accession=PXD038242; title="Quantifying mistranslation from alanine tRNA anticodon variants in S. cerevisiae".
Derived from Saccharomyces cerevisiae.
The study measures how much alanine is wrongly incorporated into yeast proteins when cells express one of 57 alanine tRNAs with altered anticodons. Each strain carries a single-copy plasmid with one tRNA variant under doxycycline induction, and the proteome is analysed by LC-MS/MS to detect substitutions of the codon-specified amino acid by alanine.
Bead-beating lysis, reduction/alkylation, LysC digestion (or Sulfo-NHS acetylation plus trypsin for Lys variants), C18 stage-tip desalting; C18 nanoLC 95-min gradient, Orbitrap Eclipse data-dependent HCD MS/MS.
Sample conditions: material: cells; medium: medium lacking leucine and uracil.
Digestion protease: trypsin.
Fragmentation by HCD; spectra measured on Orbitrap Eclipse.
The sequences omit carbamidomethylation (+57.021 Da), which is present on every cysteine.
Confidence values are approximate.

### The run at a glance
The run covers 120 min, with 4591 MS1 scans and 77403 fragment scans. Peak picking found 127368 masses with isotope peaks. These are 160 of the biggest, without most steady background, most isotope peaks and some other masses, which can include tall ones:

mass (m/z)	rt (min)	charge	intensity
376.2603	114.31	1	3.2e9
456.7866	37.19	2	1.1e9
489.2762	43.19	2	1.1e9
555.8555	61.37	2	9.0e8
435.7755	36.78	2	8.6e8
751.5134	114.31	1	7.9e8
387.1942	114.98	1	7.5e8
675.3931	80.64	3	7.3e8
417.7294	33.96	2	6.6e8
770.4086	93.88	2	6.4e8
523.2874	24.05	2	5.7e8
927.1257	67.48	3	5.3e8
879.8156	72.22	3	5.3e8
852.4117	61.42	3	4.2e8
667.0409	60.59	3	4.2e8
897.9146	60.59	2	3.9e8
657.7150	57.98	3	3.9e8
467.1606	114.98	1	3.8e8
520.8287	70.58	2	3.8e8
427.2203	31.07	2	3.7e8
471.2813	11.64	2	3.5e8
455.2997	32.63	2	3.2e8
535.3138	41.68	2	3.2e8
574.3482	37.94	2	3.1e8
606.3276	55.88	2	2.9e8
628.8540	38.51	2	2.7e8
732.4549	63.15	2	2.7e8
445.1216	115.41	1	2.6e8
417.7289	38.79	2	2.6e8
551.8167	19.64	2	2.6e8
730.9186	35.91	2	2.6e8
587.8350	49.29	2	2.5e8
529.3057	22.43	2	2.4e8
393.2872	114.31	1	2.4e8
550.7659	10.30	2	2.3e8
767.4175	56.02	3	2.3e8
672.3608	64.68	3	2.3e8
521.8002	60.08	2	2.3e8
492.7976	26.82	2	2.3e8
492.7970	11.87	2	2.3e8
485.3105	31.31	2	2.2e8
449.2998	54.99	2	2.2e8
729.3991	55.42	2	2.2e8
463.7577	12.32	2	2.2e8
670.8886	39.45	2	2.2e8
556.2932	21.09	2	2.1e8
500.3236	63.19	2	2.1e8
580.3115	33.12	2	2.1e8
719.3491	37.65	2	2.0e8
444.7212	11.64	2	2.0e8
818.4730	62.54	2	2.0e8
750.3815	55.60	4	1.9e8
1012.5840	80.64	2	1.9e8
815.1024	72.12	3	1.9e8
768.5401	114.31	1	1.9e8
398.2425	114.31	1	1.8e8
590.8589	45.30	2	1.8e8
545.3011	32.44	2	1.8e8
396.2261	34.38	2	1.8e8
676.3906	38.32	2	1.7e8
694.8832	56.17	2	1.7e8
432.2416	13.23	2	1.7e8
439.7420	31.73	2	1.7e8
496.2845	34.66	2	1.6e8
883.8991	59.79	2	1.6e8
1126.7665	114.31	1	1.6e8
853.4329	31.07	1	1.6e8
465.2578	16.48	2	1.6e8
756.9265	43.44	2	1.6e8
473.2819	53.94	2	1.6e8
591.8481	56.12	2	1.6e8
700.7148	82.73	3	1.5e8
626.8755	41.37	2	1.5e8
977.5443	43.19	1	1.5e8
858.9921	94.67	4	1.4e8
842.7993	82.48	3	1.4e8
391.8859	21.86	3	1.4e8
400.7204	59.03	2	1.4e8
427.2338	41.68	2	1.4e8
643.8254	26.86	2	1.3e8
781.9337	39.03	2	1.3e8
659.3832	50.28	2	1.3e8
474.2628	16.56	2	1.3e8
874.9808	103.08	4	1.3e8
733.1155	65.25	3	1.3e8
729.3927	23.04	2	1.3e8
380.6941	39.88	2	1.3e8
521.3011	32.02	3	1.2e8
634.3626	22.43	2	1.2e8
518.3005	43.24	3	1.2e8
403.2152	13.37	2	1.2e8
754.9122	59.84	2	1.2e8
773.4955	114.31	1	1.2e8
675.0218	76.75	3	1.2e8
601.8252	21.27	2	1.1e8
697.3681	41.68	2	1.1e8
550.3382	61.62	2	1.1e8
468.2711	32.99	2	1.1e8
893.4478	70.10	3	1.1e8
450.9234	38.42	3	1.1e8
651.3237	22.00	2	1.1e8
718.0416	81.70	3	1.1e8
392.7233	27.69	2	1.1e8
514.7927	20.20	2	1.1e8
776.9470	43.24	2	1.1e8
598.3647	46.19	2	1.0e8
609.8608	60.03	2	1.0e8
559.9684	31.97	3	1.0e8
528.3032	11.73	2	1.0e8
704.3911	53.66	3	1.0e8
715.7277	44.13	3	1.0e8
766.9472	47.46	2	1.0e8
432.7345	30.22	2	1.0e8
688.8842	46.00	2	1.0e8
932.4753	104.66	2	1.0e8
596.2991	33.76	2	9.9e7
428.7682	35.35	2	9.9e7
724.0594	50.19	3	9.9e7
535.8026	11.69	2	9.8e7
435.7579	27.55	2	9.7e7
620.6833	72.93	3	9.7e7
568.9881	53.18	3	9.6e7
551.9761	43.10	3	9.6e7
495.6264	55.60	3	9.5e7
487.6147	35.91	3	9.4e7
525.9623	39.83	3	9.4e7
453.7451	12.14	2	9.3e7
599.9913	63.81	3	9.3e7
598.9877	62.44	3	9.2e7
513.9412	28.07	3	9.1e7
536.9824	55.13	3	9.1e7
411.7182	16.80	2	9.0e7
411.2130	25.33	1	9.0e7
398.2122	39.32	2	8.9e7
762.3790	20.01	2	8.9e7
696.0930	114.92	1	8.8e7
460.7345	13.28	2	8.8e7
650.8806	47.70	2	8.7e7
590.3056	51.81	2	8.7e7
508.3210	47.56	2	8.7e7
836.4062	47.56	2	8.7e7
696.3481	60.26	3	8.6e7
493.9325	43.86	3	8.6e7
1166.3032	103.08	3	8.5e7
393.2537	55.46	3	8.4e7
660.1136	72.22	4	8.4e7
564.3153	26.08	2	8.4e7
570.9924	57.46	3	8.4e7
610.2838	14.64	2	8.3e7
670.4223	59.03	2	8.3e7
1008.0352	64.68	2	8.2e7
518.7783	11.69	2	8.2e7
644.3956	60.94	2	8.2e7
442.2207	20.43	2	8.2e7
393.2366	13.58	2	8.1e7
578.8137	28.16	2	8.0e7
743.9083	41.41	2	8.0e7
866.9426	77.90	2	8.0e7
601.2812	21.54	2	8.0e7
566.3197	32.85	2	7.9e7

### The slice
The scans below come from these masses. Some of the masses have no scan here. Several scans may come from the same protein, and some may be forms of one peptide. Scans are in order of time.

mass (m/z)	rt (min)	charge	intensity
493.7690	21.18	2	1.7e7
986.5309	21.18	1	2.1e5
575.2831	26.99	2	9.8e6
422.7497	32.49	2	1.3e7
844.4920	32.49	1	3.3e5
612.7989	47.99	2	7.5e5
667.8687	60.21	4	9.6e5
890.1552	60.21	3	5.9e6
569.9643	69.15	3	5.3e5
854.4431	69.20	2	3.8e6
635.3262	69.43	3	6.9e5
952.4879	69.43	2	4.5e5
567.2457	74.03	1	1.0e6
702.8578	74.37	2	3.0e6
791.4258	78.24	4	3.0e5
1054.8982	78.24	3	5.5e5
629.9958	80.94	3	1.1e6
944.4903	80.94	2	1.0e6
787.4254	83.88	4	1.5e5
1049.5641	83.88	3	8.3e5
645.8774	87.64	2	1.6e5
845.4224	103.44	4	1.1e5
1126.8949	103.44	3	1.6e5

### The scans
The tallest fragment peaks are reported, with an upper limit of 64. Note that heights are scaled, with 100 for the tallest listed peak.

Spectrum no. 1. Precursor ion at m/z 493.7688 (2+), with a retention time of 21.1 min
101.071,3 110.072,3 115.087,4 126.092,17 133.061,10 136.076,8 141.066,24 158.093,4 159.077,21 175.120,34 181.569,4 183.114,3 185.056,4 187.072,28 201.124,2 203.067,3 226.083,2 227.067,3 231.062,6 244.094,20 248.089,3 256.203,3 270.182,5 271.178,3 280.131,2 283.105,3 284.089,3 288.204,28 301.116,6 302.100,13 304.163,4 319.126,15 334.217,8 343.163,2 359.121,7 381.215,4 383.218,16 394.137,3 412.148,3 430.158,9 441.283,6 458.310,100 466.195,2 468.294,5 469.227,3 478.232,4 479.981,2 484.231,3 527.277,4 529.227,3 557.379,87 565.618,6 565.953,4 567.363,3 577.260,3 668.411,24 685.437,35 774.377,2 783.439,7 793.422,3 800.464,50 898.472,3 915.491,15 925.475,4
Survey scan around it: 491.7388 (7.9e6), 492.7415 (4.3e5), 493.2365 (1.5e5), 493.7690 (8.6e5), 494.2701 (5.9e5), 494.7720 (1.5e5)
Interpreted peaks:
458.310 → y3
557.379 → y4
800.464 → y6
685.437 → y5
175.120 → y1
187.072 → b2
288.204 → y2
668.411 → y5-NH3
159.077 → a2
244.094 → int. DQ
126.092 → imm. K(ac)-NH3
915.491 → y7
302.100 → b3
430.158 → b4
783.439 → y6-NH3
359.121 → int. DDQ
231.062 → int. DD
441.283 → y3-NH3
270.182 → int. VK(+42.01)
158.093 → y1-NH3
284.089 → b3-H2O
203.067 → int. DD-CO
271.178 → y2-NH3
412.148 → b4-H2O
101.071 → imm. Q
898.472 → y7-NH3
529.227 → b5
343.163 → int. DQV
Putative IDs:
1. ADDQVK(+42.01)IR (confidence 99%)

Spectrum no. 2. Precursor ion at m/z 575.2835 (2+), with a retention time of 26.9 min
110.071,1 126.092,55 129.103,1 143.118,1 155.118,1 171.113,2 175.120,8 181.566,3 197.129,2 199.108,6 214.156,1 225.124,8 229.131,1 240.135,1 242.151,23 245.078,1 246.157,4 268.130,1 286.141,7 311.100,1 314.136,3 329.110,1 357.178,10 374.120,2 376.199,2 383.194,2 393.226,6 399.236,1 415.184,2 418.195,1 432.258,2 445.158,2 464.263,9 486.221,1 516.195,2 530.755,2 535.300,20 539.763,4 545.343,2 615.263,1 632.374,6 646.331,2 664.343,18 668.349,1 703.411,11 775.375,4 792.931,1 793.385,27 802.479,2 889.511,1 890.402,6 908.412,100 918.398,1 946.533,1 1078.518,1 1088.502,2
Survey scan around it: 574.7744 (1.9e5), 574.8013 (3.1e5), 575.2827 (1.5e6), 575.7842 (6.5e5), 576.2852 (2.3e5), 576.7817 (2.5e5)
Interpreted peaks:
908.412 → y8
126.092 → imm. K(ac)-NH3
793.385 → y7
242.151 → b2
535.300 → y5
664.343 → y6
357.178 → b3
464.263 → y4
225.124 → b2-NH3
175.120 → y1
286.141 → int. K(+42.01)D
393.226 → y3
890.402 → y8-H2O
775.375 → y7-H2O
246.157 → y2
539.763 → y9++
415.184 → int. K(+42.01)DE
376.199 → y3-NH3
530.755 → y9-H2O++
374.120 → int. DEE
445.158 → int. DEEA
646.331 → y6-H2O
143.118 → imm. K(ac)
245.078 → int. DE
214.156 → a2
229.131 → y2-NH3
486.221 → b4
615.263 → b5
1078.518 → y9
Putative IDs:
1. AK(+42.01)DEEAAFAR (confidence 99%)

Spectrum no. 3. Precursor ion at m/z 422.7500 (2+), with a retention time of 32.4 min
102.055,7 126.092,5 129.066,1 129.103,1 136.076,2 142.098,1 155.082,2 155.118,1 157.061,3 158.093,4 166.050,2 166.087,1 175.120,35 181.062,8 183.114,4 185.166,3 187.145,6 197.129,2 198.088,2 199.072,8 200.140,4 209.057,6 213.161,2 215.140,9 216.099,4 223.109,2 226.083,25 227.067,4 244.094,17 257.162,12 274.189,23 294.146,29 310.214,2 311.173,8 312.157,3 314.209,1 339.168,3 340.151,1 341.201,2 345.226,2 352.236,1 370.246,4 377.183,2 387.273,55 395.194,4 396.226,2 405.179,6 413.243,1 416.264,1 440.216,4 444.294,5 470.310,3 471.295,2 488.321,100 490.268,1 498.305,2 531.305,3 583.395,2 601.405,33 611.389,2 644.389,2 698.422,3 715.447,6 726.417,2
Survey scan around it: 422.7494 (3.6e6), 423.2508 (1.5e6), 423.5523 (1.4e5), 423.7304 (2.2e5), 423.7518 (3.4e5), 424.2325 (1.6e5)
Interpreted peaks:
488.321 → y4
387.273 → y3
175.120 → y1
601.405 → y5
226.083 → b2-H2O
274.189 → y2
244.094 → b2
257.162 → y2-NH3
215.140 → int. IT
102.055 → a1
187.145 → int. IT-CO
715.447 → y6
440.216 → b4-H2O
370.246 → y3-NH3
216.099 → a2
158.093 → y1-NH3
227.067 → b2-NH3
185.166 → int. LV-CO
470.310 → y4-H2O
698.422 → y6-NH3
339.168 → b3-H2O
471.295 → y4-NH3
213.161 → int. LV
197.129 → int. IT-H2O
583.395 → y5-H2O
314.209 → int. TLV
340.151 → b3-NH3
Putative IDs:
1. ENITLVR (confidence 99%)

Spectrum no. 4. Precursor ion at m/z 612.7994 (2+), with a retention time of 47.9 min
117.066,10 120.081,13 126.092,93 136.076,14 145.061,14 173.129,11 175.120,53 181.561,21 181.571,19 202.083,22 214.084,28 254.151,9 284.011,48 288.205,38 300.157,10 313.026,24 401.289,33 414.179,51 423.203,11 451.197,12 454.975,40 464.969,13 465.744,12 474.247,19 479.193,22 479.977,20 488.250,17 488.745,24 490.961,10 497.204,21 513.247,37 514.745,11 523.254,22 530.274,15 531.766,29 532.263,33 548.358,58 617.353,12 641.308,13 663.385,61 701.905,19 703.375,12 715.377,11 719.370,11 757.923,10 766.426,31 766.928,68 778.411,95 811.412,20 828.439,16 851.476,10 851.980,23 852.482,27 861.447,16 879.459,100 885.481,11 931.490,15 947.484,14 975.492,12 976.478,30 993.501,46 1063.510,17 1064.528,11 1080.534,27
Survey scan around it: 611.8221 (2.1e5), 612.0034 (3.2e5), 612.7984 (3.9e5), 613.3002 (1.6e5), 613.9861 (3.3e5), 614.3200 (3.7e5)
Interpreted peaks:
879.459 → y7
778.411 → y6
663.385 → y5
548.358 → y4
175.120 → y1
993.501 → y8
288.205 → y2
532.263 → y9-NH3++
401.289 → y3
976.478 → y8-NH3
531.766 → y9-H2O++
214.084 → b3-H2O
1080.534 → y9
488.745 → y8-NH3++
202.083 → int. SN
1063.510 → y9-NH3
488.250 → y8-H2O++
861.447 → y7-H2O
145.061 → b2
120.081 → imm. F
975.492 → y8-H2O
117.066 → a2
Putative IDs:
1. GSSNTDDFLLR (confidence 99%)

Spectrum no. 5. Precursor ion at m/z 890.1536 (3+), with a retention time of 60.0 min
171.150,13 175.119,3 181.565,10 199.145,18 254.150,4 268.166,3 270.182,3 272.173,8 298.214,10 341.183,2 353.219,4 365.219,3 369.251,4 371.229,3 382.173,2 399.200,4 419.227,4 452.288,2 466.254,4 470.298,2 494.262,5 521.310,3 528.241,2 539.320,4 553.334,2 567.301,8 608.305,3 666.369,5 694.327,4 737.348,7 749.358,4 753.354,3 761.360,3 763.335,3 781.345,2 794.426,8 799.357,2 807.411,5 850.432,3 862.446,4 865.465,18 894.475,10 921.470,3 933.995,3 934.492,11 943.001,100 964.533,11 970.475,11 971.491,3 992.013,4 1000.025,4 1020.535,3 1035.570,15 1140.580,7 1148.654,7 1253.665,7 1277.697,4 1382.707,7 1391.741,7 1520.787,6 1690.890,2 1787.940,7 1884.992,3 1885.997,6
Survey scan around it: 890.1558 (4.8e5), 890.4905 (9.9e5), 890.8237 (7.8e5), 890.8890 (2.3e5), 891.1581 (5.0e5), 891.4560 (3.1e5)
Interpreted peaks:
943.001 → y17++
199.145 → b2
865.465 → y8
1035.570 → y10
171.150 → a2
964.533 → y9
934.492 → y17-NH3++
894.475 → y16++
298.214 → b3
272.173 → y2
794.426 → y7
567.301 → y5
1787.940 → y16
1391.741 → b13
737.348 → int. PPK(+42.01)ENE
1885.997 → y17 iso1
1520.787 → b14
494.262 → int. PPK(+42.01)E
666.369 → y6
1000.025 → y18++
539.320 → b6-H2O
466.254 → y4
369.251 → b4
365.219 → int. PPK(+42.01)
371.229 → int. VVAT
270.182 → int. VVA
175.119 → y1
933.995 → y17-H2O++
268.166 → int. PK(+42.01)
1884.992 → y17
608.305 → int. PPK(+42.01)EN
1690.890 → y15
470.298 → b5
452.288 → b5-H2O
Putative IDs:
1. VVVATSLNPPK(+42.01)ENELAVAQVTGHPR (confidence 99%)

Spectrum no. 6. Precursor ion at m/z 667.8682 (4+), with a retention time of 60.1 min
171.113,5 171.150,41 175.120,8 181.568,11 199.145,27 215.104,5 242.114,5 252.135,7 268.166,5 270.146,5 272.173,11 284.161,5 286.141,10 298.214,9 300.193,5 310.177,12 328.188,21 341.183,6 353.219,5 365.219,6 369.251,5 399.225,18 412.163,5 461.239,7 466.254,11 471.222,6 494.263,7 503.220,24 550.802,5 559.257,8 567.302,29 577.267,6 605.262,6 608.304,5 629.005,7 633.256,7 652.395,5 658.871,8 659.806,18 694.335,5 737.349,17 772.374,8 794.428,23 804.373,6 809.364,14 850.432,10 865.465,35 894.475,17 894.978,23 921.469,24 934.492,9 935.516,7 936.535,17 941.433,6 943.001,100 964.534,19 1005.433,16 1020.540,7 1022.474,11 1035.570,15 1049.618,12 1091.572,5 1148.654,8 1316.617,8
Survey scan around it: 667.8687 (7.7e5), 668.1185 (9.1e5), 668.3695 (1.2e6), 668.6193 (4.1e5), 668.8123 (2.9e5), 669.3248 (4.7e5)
The same neutral mass as scan 5, in a different charge state and at about the same time. Recurring here: scan 5's y4, y5, y7, y8, y9, y10, y16++ and y17++.
Interpreted peaks:
943.001 → y17++
171.150 → a2
865.465 → y8
567.302 → y5
199.145 → b2
794.428 → y7
894.978 → y16++ iso1
964.534 → y9
894.475 → y16++
737.349 → int. PPK(+42.01)ENE
1035.570 → y10
272.173 → y2
466.254 → y4
298.214 → b3
934.492 → y17-NH3++
175.120 → y1
629.005 → y17+++
494.263 → int. PPK(+42.01)E
365.219 → int. PPK(+42.01)
608.304 → int. PPK(+42.01)EN
1091.572 → y20-NH3++
369.251 → b4
171.113 → int. VA
268.166 → int. PK(+42.01)
Putative IDs:
1. VVVATSLNPPK(+42.01)ENELAVAQVTGHPR (confidence 99%)

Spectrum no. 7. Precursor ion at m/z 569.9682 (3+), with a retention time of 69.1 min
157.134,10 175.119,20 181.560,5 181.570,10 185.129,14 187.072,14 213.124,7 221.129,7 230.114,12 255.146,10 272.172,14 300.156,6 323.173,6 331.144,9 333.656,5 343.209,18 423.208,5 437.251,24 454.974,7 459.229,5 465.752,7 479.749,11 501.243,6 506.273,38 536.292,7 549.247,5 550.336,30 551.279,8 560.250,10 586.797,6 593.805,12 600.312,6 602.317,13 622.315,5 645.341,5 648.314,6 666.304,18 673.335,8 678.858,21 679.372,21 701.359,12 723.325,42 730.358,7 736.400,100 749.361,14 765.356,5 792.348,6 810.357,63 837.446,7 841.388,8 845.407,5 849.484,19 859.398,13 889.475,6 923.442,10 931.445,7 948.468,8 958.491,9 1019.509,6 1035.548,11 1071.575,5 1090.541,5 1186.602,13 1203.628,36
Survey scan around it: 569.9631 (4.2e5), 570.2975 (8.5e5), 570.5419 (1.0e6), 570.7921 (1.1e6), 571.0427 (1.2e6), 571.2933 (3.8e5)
Interpreted peaks:
736.400 → y6
550.336 → y4
437.251 → y3
679.372 → y5
175.119 → y1
849.484 → y7
859.398 → b8
230.114 → b2
1035.548 → y9
560.250 → b5
331.144 → int. ICG
673.335 → b6
841.388 → b8-H2O
730.358 → b7
300.156 → int. IGE
645.341 → a6
Putative IDs:
1. TQICGIGEIGEIYVR (confidence 90%)

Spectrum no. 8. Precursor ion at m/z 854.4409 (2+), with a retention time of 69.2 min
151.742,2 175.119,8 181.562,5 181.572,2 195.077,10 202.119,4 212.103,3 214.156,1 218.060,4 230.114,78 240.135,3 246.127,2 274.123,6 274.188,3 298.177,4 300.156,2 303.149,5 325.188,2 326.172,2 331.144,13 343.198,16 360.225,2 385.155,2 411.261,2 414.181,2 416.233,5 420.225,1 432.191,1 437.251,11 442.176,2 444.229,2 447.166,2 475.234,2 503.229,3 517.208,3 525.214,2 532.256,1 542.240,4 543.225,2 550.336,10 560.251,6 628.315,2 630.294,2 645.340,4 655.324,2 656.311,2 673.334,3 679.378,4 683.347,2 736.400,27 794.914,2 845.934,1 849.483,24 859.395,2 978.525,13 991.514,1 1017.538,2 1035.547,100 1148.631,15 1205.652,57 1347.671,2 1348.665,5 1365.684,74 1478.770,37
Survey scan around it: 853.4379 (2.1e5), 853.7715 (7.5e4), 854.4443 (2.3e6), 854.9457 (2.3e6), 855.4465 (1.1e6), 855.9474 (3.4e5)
Same neutral mass as scan 7, at another charge and at about the same time. The peaks in common include that scan's b8, y1, y3, y4, y5, y6, y7 and y9.
Interpreted peaks:
1035.547 → y9
230.114 → b2
1365.684 → y12
1205.652 → y11
1478.770 → y13
736.400 → y6
849.483 → y7
343.198 → b3
1148.631 → y10
978.525 → y8
331.144 → int. ICG
437.251 → y3
550.336 → y4
175.119 → y1
560.251 → b5
274.123 → int. IC
1348.665 → y12-NH3
645.340 → a6
542.240 → b5-H2O
679.378 → y5
218.060 → int. CG
202.119 → a2
212.103 → b2-H2O
673.334 → b6
274.188 → y2
503.229 → b4
1017.538 → y9-H2O
656.311 → b6-NH3
655.324 → b6-H2O
543.225 → b5-NH3
444.229 → int. ICGI
325.188 → b3-H2O
1347.671 → y12-H2O
859.395 → b8
794.914 → y14-H2O++
683.347 → y12++
326.172 → b3-NH3
475.234 → a4
246.127 → int. IC-CO
300.156 → int. IGE
845.934 → parent-NH3++
420.225 → y3-NH3
532.256 → a5
Putative IDs:
1. TQICGIGEIGEIYVR (confidence 99%)

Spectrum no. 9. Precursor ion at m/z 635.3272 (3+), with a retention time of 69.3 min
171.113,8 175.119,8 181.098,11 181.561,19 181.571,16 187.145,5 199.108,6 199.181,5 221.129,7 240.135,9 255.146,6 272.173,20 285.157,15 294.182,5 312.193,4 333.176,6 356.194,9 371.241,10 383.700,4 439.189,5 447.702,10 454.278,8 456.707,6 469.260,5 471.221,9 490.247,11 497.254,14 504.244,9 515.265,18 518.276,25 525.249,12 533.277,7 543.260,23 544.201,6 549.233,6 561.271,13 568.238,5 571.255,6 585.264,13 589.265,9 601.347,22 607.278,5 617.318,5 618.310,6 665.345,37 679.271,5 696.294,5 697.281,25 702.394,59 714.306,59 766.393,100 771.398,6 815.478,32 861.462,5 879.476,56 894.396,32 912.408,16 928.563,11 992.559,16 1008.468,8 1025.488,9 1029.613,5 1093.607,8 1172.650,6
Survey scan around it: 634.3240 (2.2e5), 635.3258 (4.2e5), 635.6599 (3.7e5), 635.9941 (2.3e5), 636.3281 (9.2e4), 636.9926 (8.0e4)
Interpreted peaks:
766.393 → y6
702.394 → y6-CH4SO
714.306 → b6
879.476 → y7
665.345 → y5
815.478 → y7-CH4SO
894.396 → b8-H2O
518.276 → y4
697.281 → b6-NH3
601.347 → y5-CH4SO
272.173 → y2
912.408 → b8
992.559 → y8
285.157 → b2
585.264 → b5
181.098 → int. PT-H2O
928.563 → y8-CH4SO
371.241 → y3
447.702 → b8-H2O++
471.221 → b4
504.244 → b9-H2O++
356.194 → b3
1025.488 → b9
175.119 → y1
171.113 → int. PT-CO
1008.468 → b9-NH3
454.278 → y4-CH4SO
1093.607 → y9
333.176 → y5++
199.108 → int. PT
255.146 → y2-NH3
456.707 → b8++
1172.650 → y10-H2O
696.294 → b6-H2O
1029.613 → y9-CH4SO
294.182 → int. PTL-H2O
861.462 → y7-H2O
568.238 → b5-NH3
383.700 → y6++
312.193 → int. PTL
Putative IDs:
1. K(+42.01)NADNEPTLITFM(+15.99)VPR (confidence 55%)
2. (+42.01)-KNADNEPTLITFM(+15.99)VPR (confidence 45%)

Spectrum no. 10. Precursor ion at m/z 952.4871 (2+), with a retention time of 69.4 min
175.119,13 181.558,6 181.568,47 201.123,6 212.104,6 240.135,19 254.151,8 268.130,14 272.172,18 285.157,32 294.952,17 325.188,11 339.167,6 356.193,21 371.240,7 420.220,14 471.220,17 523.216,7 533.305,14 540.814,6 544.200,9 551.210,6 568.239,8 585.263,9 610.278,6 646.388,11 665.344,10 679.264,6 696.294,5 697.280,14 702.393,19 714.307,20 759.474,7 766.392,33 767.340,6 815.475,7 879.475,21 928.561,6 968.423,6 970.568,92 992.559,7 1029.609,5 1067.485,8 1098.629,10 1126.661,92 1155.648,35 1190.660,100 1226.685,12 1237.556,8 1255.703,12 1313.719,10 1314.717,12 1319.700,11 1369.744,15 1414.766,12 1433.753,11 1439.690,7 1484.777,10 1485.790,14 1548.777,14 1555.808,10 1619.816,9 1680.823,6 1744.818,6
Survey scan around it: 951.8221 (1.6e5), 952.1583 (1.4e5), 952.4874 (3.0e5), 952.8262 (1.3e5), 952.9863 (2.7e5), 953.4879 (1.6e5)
Interpreted peaks:
1190.660 → y10
1126.661 → y10-CH4SO
766.392 → y6
285.157 → b2
356.193 → b3
879.475 → y7
714.307 → b6
702.393 → y6-CH4SO
272.172 → y2
471.220 → b4
1369.744 → y12-CH4SO
1485.790 → y13-CH4SO iso1
1548.777 → y13
268.130 → b2-NH3
697.280 → b6-NH3
175.119 → y1
1255.703 → y11-CH4SO
1433.753 → y12
1319.700 → y11
1484.777 → y13-CH4SO
1555.808 → y14-CH4SO
665.344 → y5
1619.816 → y14
585.263 → b5
568.239 → b5-NH3
992.559 → y8
815.475 → y7-CH4SO
371.240 → y3
928.561 → y8-CH4SO
339.167 → b3-NH3
696.294 → b6-H2O
1029.609 → y9-CH4SO
Putative IDs:
1. K(+42.01)NADNEPTLITFM(+15.99)VPR (confidence 99%)

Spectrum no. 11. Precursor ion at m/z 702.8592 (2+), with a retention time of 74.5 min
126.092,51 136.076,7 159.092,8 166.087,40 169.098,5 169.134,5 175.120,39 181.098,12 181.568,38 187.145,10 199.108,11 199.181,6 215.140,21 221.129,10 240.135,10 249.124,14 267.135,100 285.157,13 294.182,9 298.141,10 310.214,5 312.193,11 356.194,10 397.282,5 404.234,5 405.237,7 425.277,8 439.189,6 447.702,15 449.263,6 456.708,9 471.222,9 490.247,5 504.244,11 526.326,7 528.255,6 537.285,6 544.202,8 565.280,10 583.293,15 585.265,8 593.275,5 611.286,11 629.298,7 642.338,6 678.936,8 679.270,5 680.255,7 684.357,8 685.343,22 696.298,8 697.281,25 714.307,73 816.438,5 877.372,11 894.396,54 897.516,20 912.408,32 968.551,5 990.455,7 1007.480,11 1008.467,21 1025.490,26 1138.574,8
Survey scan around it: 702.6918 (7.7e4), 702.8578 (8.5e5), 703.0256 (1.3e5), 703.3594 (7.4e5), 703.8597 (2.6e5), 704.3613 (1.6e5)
Compared with scan 10, this peptide measures about 499.26 Da lighter. Shared peaks include scan 10's b2, b3, b4, b5 and b6. Shifted by that mass: scan 10's y5 to 166.087 (y1 here), y6 to 267.135 (y2 here).
Interpreted peaks:
267.135 → y2
714.307 → b6
894.396 → b8-H2O
126.092 → imm. K(ac)-NH3
166.087 → y1
912.408 → b8
1025.490 → b9
697.281 → b6-NH3
1008.467 → b9-NH3
215.140 → int. TL
447.702 → b8-H2O++
249.124 → y2-H2O
285.157 → b2
181.098 → int. PT-H2O
1007.480 → b9-H2O
312.193 → int. PTL
199.108 → int. PT
504.244 → b9-H2O++
356.194 → b3
187.145 → int. TL-CO
456.708 → b8++
294.182 → int. PTL-H2O
471.222 → b4
425.277 → int. PTLI
696.298 → b6-H2O
585.265 → b5
1138.574 → b10
526.326 → int. PTLIT
Putative IDs:
1. K(+42.01)NADNEPTLITF (confidence 99%)

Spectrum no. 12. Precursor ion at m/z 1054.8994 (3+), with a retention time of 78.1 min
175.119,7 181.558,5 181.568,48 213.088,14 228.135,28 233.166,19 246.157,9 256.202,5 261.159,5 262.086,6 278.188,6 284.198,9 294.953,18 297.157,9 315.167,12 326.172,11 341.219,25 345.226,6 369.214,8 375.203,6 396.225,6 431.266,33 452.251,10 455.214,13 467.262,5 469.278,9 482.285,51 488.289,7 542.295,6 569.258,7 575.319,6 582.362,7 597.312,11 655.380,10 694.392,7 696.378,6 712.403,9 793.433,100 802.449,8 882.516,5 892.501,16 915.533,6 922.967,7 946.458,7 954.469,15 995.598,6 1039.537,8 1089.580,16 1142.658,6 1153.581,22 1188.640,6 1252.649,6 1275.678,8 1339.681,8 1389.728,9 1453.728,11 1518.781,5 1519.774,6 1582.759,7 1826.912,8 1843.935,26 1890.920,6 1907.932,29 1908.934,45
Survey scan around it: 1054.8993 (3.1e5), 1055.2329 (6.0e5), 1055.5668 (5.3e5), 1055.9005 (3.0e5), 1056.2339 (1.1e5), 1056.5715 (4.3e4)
Interpreted peaks:
793.433 → y7
482.285 → y4
1908.934 → y17 iso1
431.266 → b3
1907.932 → y17
228.135 → int. K(+42.01)G
1843.935 → y17-CH4SO
341.219 → int. LK(+42.01)G
1153.581 → y10
233.166 → a2
1089.580 → y10-CH4SO
892.501 → y8
954.469 → y17++
213.088 → int. PD
455.214 → int. PDIE
315.167 → int. K(+42.01)GS
1453.728 → y13
326.172 → int. IPD
597.312 → y5
297.157 → int. K(+42.01)GS-H2O
246.157 → y2
284.198 → int. LK(+42.01)
469.278 → int. QLGK(+42.01)
1389.728 → y13-CH4SO
1039.537 → y9
1339.681 → y12
802.449 → b7
1275.678 → y12-CH4SO
569.258 → int. PDIEN
488.289 → b4
175.119 → y1
1582.759 → y14
1890.920 → y17-NH3
1142.658 → b10
345.226 → y3
262.086 → int. NM(+15.99)
575.319 → b5
696.378 → y6
1252.649 → y11
915.533 → b8
261.159 → b2
256.202 → int. LK(+42.01)-CO
Putative IDs:
1. FLK(+42.01)GSVQLGK(+42.01)IPDIENSVNM(+15.99)VPVDHVAR (confidence 90%)

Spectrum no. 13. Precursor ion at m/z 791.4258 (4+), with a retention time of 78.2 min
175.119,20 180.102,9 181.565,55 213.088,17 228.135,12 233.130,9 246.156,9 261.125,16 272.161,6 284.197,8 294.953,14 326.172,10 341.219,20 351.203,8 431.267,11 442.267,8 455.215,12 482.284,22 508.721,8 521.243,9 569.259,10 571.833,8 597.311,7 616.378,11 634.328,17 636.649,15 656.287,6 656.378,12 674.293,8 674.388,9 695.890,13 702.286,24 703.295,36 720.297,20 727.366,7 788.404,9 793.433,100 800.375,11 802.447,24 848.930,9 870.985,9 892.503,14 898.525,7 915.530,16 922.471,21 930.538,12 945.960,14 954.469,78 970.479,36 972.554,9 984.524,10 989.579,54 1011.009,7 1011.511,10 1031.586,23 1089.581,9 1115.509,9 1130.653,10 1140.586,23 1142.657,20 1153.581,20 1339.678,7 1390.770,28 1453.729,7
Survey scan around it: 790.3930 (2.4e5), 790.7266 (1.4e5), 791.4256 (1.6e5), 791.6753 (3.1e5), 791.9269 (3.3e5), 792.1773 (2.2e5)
Interpreted peaks:
793.433 → y7
954.469 → y17++
802.447 → b7
482.284 → y4
922.471 → y17-CH4SO++
1153.581 → y10
175.119 → y1
341.219 → int. LK(+42.01)G
1142.657 → b10
213.088 → int. PD
915.530 → b8
636.649 → y17+++
892.503 → y8
945.960 → y17-NH3++
228.135 → int. K(+42.01)G
455.215 → int. PDIE
656.378 → b6-H2O
431.267 → b3
569.259 → int. PDIEN
1011.511 → y18++ iso1
326.172 → int. IPD
1089.581 → y10-CH4SO
674.388 → b6
972.554 → b9
246.156 → y2
233.130 → y4-NH3++
571.833 → b10++
284.197 → int. LK(+42.01)
1339.678 → y12
1453.729 → y13
597.311 → y5
727.366 → y13++
1011.009 → y18++
656.287 → int. PDIENS
Putative IDs:
1. FLK(+42.01)GSVQLGK(+42.01)IPDIENSVNM(+15.99)VPVDHVAR (confidence 30%)

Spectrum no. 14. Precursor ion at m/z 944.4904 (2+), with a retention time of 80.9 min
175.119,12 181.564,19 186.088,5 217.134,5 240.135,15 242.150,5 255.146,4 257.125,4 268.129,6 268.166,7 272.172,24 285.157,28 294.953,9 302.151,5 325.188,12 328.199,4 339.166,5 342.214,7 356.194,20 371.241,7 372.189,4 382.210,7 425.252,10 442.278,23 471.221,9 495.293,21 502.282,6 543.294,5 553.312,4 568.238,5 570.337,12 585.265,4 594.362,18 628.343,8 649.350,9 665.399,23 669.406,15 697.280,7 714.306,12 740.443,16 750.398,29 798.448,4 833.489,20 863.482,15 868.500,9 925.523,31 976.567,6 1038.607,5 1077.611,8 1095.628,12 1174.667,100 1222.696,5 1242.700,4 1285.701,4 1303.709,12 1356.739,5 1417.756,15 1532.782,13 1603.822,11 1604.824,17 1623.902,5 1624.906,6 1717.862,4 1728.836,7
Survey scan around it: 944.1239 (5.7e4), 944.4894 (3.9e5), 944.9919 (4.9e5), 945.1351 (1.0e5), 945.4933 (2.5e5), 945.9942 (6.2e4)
Compared with scan 10, this peptide measures about 15.99 Da lighter. The peaks in common include that scan's b2, b3, b4, b5, b6, y1, y2 and y3. Shifted by that mass: that scan's y5 to 649.350, y6 to 750.398, y7 to 863.482, y8 to 976.567, y10 to 1174.667.
Interpreted peaks:
1174.667 → y10
750.398 → y6
285.157 → b2
272.172 → y2
356.194 → b3
1604.824 → y14 iso1
1417.756 → y12
863.482 → y7
1532.782 → y13
1303.709 → y11
175.119 → y1
714.306 → b6
1603.822 → y14
649.350 → y5
471.221 → b4
1077.611 → y9
697.280 → b6-NH3
371.241 → y3
268.129 → b2-NH3
502.282 → y4
976.567 → y8
568.238 → b5-NH3
339.166 → b3-NH3
186.088 → int. NA
328.199 → a3
255.146 → y2-NH3
1717.862 → y15
585.265 → b5
1285.701 → y11-H2O
Putative IDs:
1. K(+42.01)NADNEPTLITFMVPR (confidence 99%)

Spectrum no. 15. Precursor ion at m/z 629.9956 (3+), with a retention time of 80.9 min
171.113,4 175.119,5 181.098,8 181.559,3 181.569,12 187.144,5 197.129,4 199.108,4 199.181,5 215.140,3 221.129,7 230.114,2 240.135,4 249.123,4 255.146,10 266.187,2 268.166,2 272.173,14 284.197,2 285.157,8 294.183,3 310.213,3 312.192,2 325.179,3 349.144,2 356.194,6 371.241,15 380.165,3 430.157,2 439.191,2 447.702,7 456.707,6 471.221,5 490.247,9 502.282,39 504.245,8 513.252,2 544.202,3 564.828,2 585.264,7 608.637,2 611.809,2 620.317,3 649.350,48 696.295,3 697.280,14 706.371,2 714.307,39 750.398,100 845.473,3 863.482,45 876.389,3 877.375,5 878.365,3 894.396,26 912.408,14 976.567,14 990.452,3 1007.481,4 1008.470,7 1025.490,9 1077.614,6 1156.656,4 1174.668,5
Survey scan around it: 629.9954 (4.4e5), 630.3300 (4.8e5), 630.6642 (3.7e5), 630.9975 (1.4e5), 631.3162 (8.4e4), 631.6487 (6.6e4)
Same neutral mass as scan 14, at another charge and at about the same time. The peaks in common include that scan's y3, y4, y5, y6, y7, y8, y9 and y10.
Interpreted peaks:
750.398 → y6
649.350 → y5
863.482 → y7
714.307 → b6
502.282 → y4
894.396 → b8-H2O
371.241 → y3
697.280 → b6-NH3
976.567 → y8
272.173 → y2
912.408 → b8
255.146 → y2-NH3
1025.490 → b9
504.245 → b9-H2O++
285.157 → b2
181.098 → int. PT-H2O
221.129 → int. TF-CO
1008.470 → b9-NH3
447.702 → b8-H2O++
585.264 → b5
1077.614 → y9
456.707 → b8++
356.194 → b3
471.221 → b4
175.119 → y1
187.144 → int. TL-CO
1174.668 → y10
171.113 → int. PT-CO
1007.481 → b9-H2O
1156.656 → y10-H2O
249.123 → int. TF
197.129 → int. VP
199.108 → int. PT
696.295 → b6-H2O
215.140 → int. TL
620.317 → b11++
294.183 → int. PTL-H2O
380.165 → int. TFM
845.473 → y7-H2O
325.179 → y5++
430.157 → int. ADNE
611.809 → b11-NH3++
513.252 → b9++
312.192 → int. PTL
349.144 → b6-NH3++
Putative IDs:
1. K(+42.01)NADNEPTLITFMVPR (confidence 80%)
2. (+42.01)-KNADNEPTLITFMVPR (confidence 20%)

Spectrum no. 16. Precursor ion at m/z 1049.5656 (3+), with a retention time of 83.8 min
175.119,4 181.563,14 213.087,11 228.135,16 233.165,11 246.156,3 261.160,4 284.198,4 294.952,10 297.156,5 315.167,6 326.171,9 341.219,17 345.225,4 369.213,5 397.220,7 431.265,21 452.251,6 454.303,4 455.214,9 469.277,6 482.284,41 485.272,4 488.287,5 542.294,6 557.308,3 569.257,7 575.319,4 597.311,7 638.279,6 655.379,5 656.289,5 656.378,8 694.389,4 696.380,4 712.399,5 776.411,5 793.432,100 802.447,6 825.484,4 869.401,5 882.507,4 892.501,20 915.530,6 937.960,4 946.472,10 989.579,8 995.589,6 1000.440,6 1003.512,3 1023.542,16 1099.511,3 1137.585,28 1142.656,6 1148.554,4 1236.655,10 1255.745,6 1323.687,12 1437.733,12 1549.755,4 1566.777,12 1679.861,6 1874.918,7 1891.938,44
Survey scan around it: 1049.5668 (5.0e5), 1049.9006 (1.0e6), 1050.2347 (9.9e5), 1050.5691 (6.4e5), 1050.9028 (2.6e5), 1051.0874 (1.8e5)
Compared with scan 12, the neutral mass is about 16.00 Da lighter. The peaks in common include scan 12's y1, y2, y3, y4, y5, y6, y7 and y8. Shifted by that mass: that scan's y9 to 1023.542, y10 to 1137.585, y11 to 1236.655, y12 to 1323.687, y13 to 1437.733.
Interpreted peaks:
793.432 → y7
1891.938 → y17
482.284 → y4
1137.585 → y10
431.265 → b3
892.501 → y8
341.219 → int. LK(+42.01)G
1023.542 → y9
228.135 → int. K(+42.01)G
1566.777 → y14
1437.733 → y13
1323.687 → y12
233.165 → a2
213.087 → int. PD
1236.655 → y11
946.472 → y17++
326.171 → int. IPD
455.214 → int. PDIE
656.378 → b6-H2O
1874.918 → y17-NH3
397.220 → y7++
569.257 → int. PDIEN
597.311 → y5
915.530 → b8
1142.656 → b10
1679.861 → y15
315.167 → int. K(+42.01)GS
469.277 → int. QLGK(+42.01)
802.447 → b7
1255.745 → b11
776.411 → y7-NH3
297.156 → int. K(+42.01)GS-H2O
656.289 → int. PDIENS
488.287 → b4
454.303 → int. LGK(+42.01)I
345.225 → y3
261.160 → b2
937.960 → y17-NH3++
175.119 → y1
1549.755 → y14-NH3
284.198 → int. LK(+42.01)
575.319 → b5
696.380 → y6
557.308 → b5-H2O
246.156 → y2
Putative IDs:
1. FLK(+42.01)GSVQLGK(+42.01)IPDIENSVNMVPVDHVAR (confidence 90%)

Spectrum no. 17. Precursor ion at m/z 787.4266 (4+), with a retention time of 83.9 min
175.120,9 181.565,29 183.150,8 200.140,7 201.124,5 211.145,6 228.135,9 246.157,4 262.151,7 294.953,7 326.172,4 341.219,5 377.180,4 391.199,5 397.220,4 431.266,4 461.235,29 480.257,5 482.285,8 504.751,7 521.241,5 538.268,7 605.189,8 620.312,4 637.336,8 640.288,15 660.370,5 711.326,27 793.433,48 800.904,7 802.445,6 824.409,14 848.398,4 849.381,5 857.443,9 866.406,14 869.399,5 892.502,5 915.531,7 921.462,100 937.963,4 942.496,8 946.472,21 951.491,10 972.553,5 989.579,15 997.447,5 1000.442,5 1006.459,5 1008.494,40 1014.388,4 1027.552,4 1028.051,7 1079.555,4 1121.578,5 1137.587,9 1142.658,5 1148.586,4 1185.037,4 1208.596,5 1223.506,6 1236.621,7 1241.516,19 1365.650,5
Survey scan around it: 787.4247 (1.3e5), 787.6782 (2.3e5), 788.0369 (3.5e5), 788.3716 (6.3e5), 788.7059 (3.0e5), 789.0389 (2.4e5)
Interpreted peaks:
793.433 → y7
946.472 → y17++
1137.587 → y10
175.120 → y1
482.285 → y4
915.531 → b8
802.445 → b7
1142.658 → b10
341.219 → int. LK(+42.01)G
892.502 → y8
972.553 → b9
1079.555 → y19-NH3++
431.266 → b3
937.963 → y17-NH3++
397.220 → y7++
246.157 → y2
326.172 → int. IPD
Putative IDs:
1. FLK(+42.01)GSVQLGK(+42.01)IPDIENSVNMVPVDHVAR (confidence 30%)

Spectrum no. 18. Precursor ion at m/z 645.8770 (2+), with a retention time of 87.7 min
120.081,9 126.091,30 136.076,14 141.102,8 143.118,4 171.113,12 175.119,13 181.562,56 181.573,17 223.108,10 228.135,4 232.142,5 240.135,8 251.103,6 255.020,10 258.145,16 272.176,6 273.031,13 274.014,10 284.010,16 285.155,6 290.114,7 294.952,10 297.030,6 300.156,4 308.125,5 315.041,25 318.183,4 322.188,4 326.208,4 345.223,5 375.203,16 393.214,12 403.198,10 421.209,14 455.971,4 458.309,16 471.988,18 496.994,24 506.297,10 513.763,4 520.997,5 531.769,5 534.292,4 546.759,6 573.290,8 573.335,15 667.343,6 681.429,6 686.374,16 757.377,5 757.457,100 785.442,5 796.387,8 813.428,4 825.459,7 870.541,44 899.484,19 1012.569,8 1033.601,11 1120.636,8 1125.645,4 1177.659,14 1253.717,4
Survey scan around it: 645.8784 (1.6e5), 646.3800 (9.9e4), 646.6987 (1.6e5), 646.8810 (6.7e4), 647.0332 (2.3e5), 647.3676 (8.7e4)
Interpreted peaks:
757.457 → y7
870.541 → y8
258.145 → b3
458.309 → y4
573.335 → y5
136.076 → imm. Y
1177.659 → y11
421.209 → b4
175.119 → y1
393.214 → a4
171.113 → b2
1033.601 → y9
506.297 → a5
403.198 → b4-H2O
1120.636 → y10
240.135 → b3-H2O
290.114 → int. GSY-H2O
308.125 → int. GSY
232.142 → y2
345.223 → y3
300.156 → int. LAD
534.292 → b5
143.118 → a2
Putative IDs:
1. LGSYILADLLGR (confidence 99%)

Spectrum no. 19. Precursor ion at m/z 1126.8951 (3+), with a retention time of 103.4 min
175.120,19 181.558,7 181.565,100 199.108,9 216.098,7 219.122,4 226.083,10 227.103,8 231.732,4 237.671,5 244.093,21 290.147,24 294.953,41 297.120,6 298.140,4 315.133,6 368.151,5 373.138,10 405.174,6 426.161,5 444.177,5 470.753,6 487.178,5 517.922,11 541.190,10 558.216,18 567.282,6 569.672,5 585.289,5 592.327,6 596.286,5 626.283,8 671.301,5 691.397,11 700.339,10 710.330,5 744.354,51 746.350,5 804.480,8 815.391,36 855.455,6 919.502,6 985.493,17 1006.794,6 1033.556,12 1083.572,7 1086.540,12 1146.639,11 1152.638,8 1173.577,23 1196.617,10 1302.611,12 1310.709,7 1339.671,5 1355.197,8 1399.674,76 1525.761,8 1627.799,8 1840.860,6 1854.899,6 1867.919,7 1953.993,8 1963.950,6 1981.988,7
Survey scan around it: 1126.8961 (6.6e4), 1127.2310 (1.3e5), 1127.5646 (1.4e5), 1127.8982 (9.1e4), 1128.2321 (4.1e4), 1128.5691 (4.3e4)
Interpreted peaks:
1399.674 → y12
744.354 → y6
815.391 → y7
290.147 → y2
1173.577 → y10
244.093 → b2
175.120 → y1
558.216 → b5
985.493 → y8
1302.611 → y11
1086.540 → y9
691.397 → int. PLLHMV
700.339 → y12++
373.138 → b3
226.083 → b2-H2O
541.190 → b5-NH3
199.108 → int. PE-CO
227.103 → int. PE
1953.993 → y17
216.098 → a2
1854.899 → y16
405.174 → y3
592.327 → int. PLLHM
297.120 → int. ENA-H2O
315.133 → int. ENA
671.301 → b6
585.289 → int. PESTK(+42.01)
444.177 → int. EENA
487.178 → b4
298.140 → int. APE
Putative IDs:
1. NEENALYPLLHMVLDNLPESTK(+42.01)APELDDR (confidence 99%)

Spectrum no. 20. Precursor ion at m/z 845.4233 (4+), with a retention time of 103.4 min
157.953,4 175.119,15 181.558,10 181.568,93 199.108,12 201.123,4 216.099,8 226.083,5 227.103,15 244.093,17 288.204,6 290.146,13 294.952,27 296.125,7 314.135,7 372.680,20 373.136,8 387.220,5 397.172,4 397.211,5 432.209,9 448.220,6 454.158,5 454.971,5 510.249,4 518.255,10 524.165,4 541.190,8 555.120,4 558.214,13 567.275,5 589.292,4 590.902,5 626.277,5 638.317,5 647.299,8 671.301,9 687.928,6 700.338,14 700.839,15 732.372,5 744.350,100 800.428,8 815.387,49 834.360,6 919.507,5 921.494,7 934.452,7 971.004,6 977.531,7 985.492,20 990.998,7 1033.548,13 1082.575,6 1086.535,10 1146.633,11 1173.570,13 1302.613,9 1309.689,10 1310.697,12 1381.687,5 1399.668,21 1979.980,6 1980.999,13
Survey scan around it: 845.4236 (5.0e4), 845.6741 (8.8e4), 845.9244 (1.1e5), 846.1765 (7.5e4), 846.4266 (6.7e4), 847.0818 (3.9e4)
Same neutral mass as scan 19, in a different charge state and at about the same time. The peaks in common include that scan's y6, y7, y8, y9, y10, y11, y12 and y12++.
Interpreted peaks:
744.350 → y6
815.387 → y7
1399.668 → y12
372.680 → y6++
985.492 → y8
244.093 → b2
700.839 → y12++ iso1
227.103 → int. PE
175.119 → y1
700.338 → y12++
558.214 → b5
1173.570 → y10
1980.999 → b17 iso1
290.146 → y2
199.108 → int. PE-CO
518.255 → y4
1086.535 → y9
1302.613 → y11
671.301 → b6
541.190 → b5-NH3
216.099 → a2
647.299 → y5
373.136 → b3
314.135 → int. PES
296.125 → int. PES-H2O
1979.980 → b17
834.360 → b7
226.083 → b2-H2O
Putative IDs:
1. NEENALYPLLHMVLDNLPESTK(+42.01)APELDDR (confidence 99%)

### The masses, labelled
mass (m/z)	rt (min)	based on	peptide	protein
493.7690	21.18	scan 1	ADDQVK(+42.01)IR	LYS2
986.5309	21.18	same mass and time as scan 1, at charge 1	ADDQVK(+42.01)IR	LYS2
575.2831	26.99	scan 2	AK(+42.01)DEEAAFAR	LYS2
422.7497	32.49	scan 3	ENITLVR	LYS2
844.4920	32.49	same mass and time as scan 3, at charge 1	ENITLVR	LYS2
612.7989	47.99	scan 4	GSSNTDDFLLR	LYS2
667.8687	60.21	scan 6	VVVATSLNPPK(+42.01)ENELAVAQVTGHPR	LYS2
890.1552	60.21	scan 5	VVVATSLNPPK(+42.01)ENELAVAQVTGHPR	LYS2
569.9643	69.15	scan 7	TQICGIGEIGEIYVR	LYS2
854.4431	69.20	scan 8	TQICGIGEIGEIYVR	LYS2
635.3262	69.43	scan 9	K(+42.01)NADNEPTLITFM(+15.99)VPR (site uncertain)	LYS2
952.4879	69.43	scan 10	K(+42.01)NADNEPTLITFM(+15.99)VPR	LYS2
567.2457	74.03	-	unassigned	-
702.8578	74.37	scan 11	K(+42.01)NADNEPTLITF	LYS2
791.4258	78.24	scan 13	FLK(+42.01)GSVQLGK(+42.01)IPDIENSVNM(+15.99)VPVDHVAR (only a guess)	LYS2, if the peptide is right
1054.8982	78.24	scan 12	FLK(+42.01)GSVQLGK(+42.01)IPDIENSVNM(+15.99)VPVDHVAR	LYS2
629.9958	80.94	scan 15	K(+42.01)NADNEPTLITFMVPR (site uncertain)	LYS2
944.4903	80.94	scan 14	K(+42.01)NADNEPTLITFMVPR	LYS2
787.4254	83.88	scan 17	FLK(+42.01)GSVQLGK(+42.01)IPDIENSVNMVPVDHVAR (only a guess)	LYS2, if the peptide is right
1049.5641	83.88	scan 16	FLK(+42.01)GSVQLGK(+42.01)IPDIENSVNMVPVDHVAR	LYS2
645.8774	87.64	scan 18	LGSYILADLLGR	LYS2
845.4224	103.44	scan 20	NEENALYPLLHMVLDNLPESTK(+42.01)APELDDR	LYS2
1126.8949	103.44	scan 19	NEENALYPLLHMVLDNLPESTK(+42.01)APELDDR	LYS2

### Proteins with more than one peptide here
- Scans 1, 2, 3, 4, 5, 6, 7, 8, 9, 10, 11, 12, 14, 15, 16, 18, 19 and 20: 11 peptides of L-2-aminoadipate reductase (LYS2, P07702). These scans cover residues 611-625, 698-705, 726-748, 982-993, 1008-1017, 1186-1249 and 1286-1314 of its 1392 residues. Scans 13 and 17 may belong here too.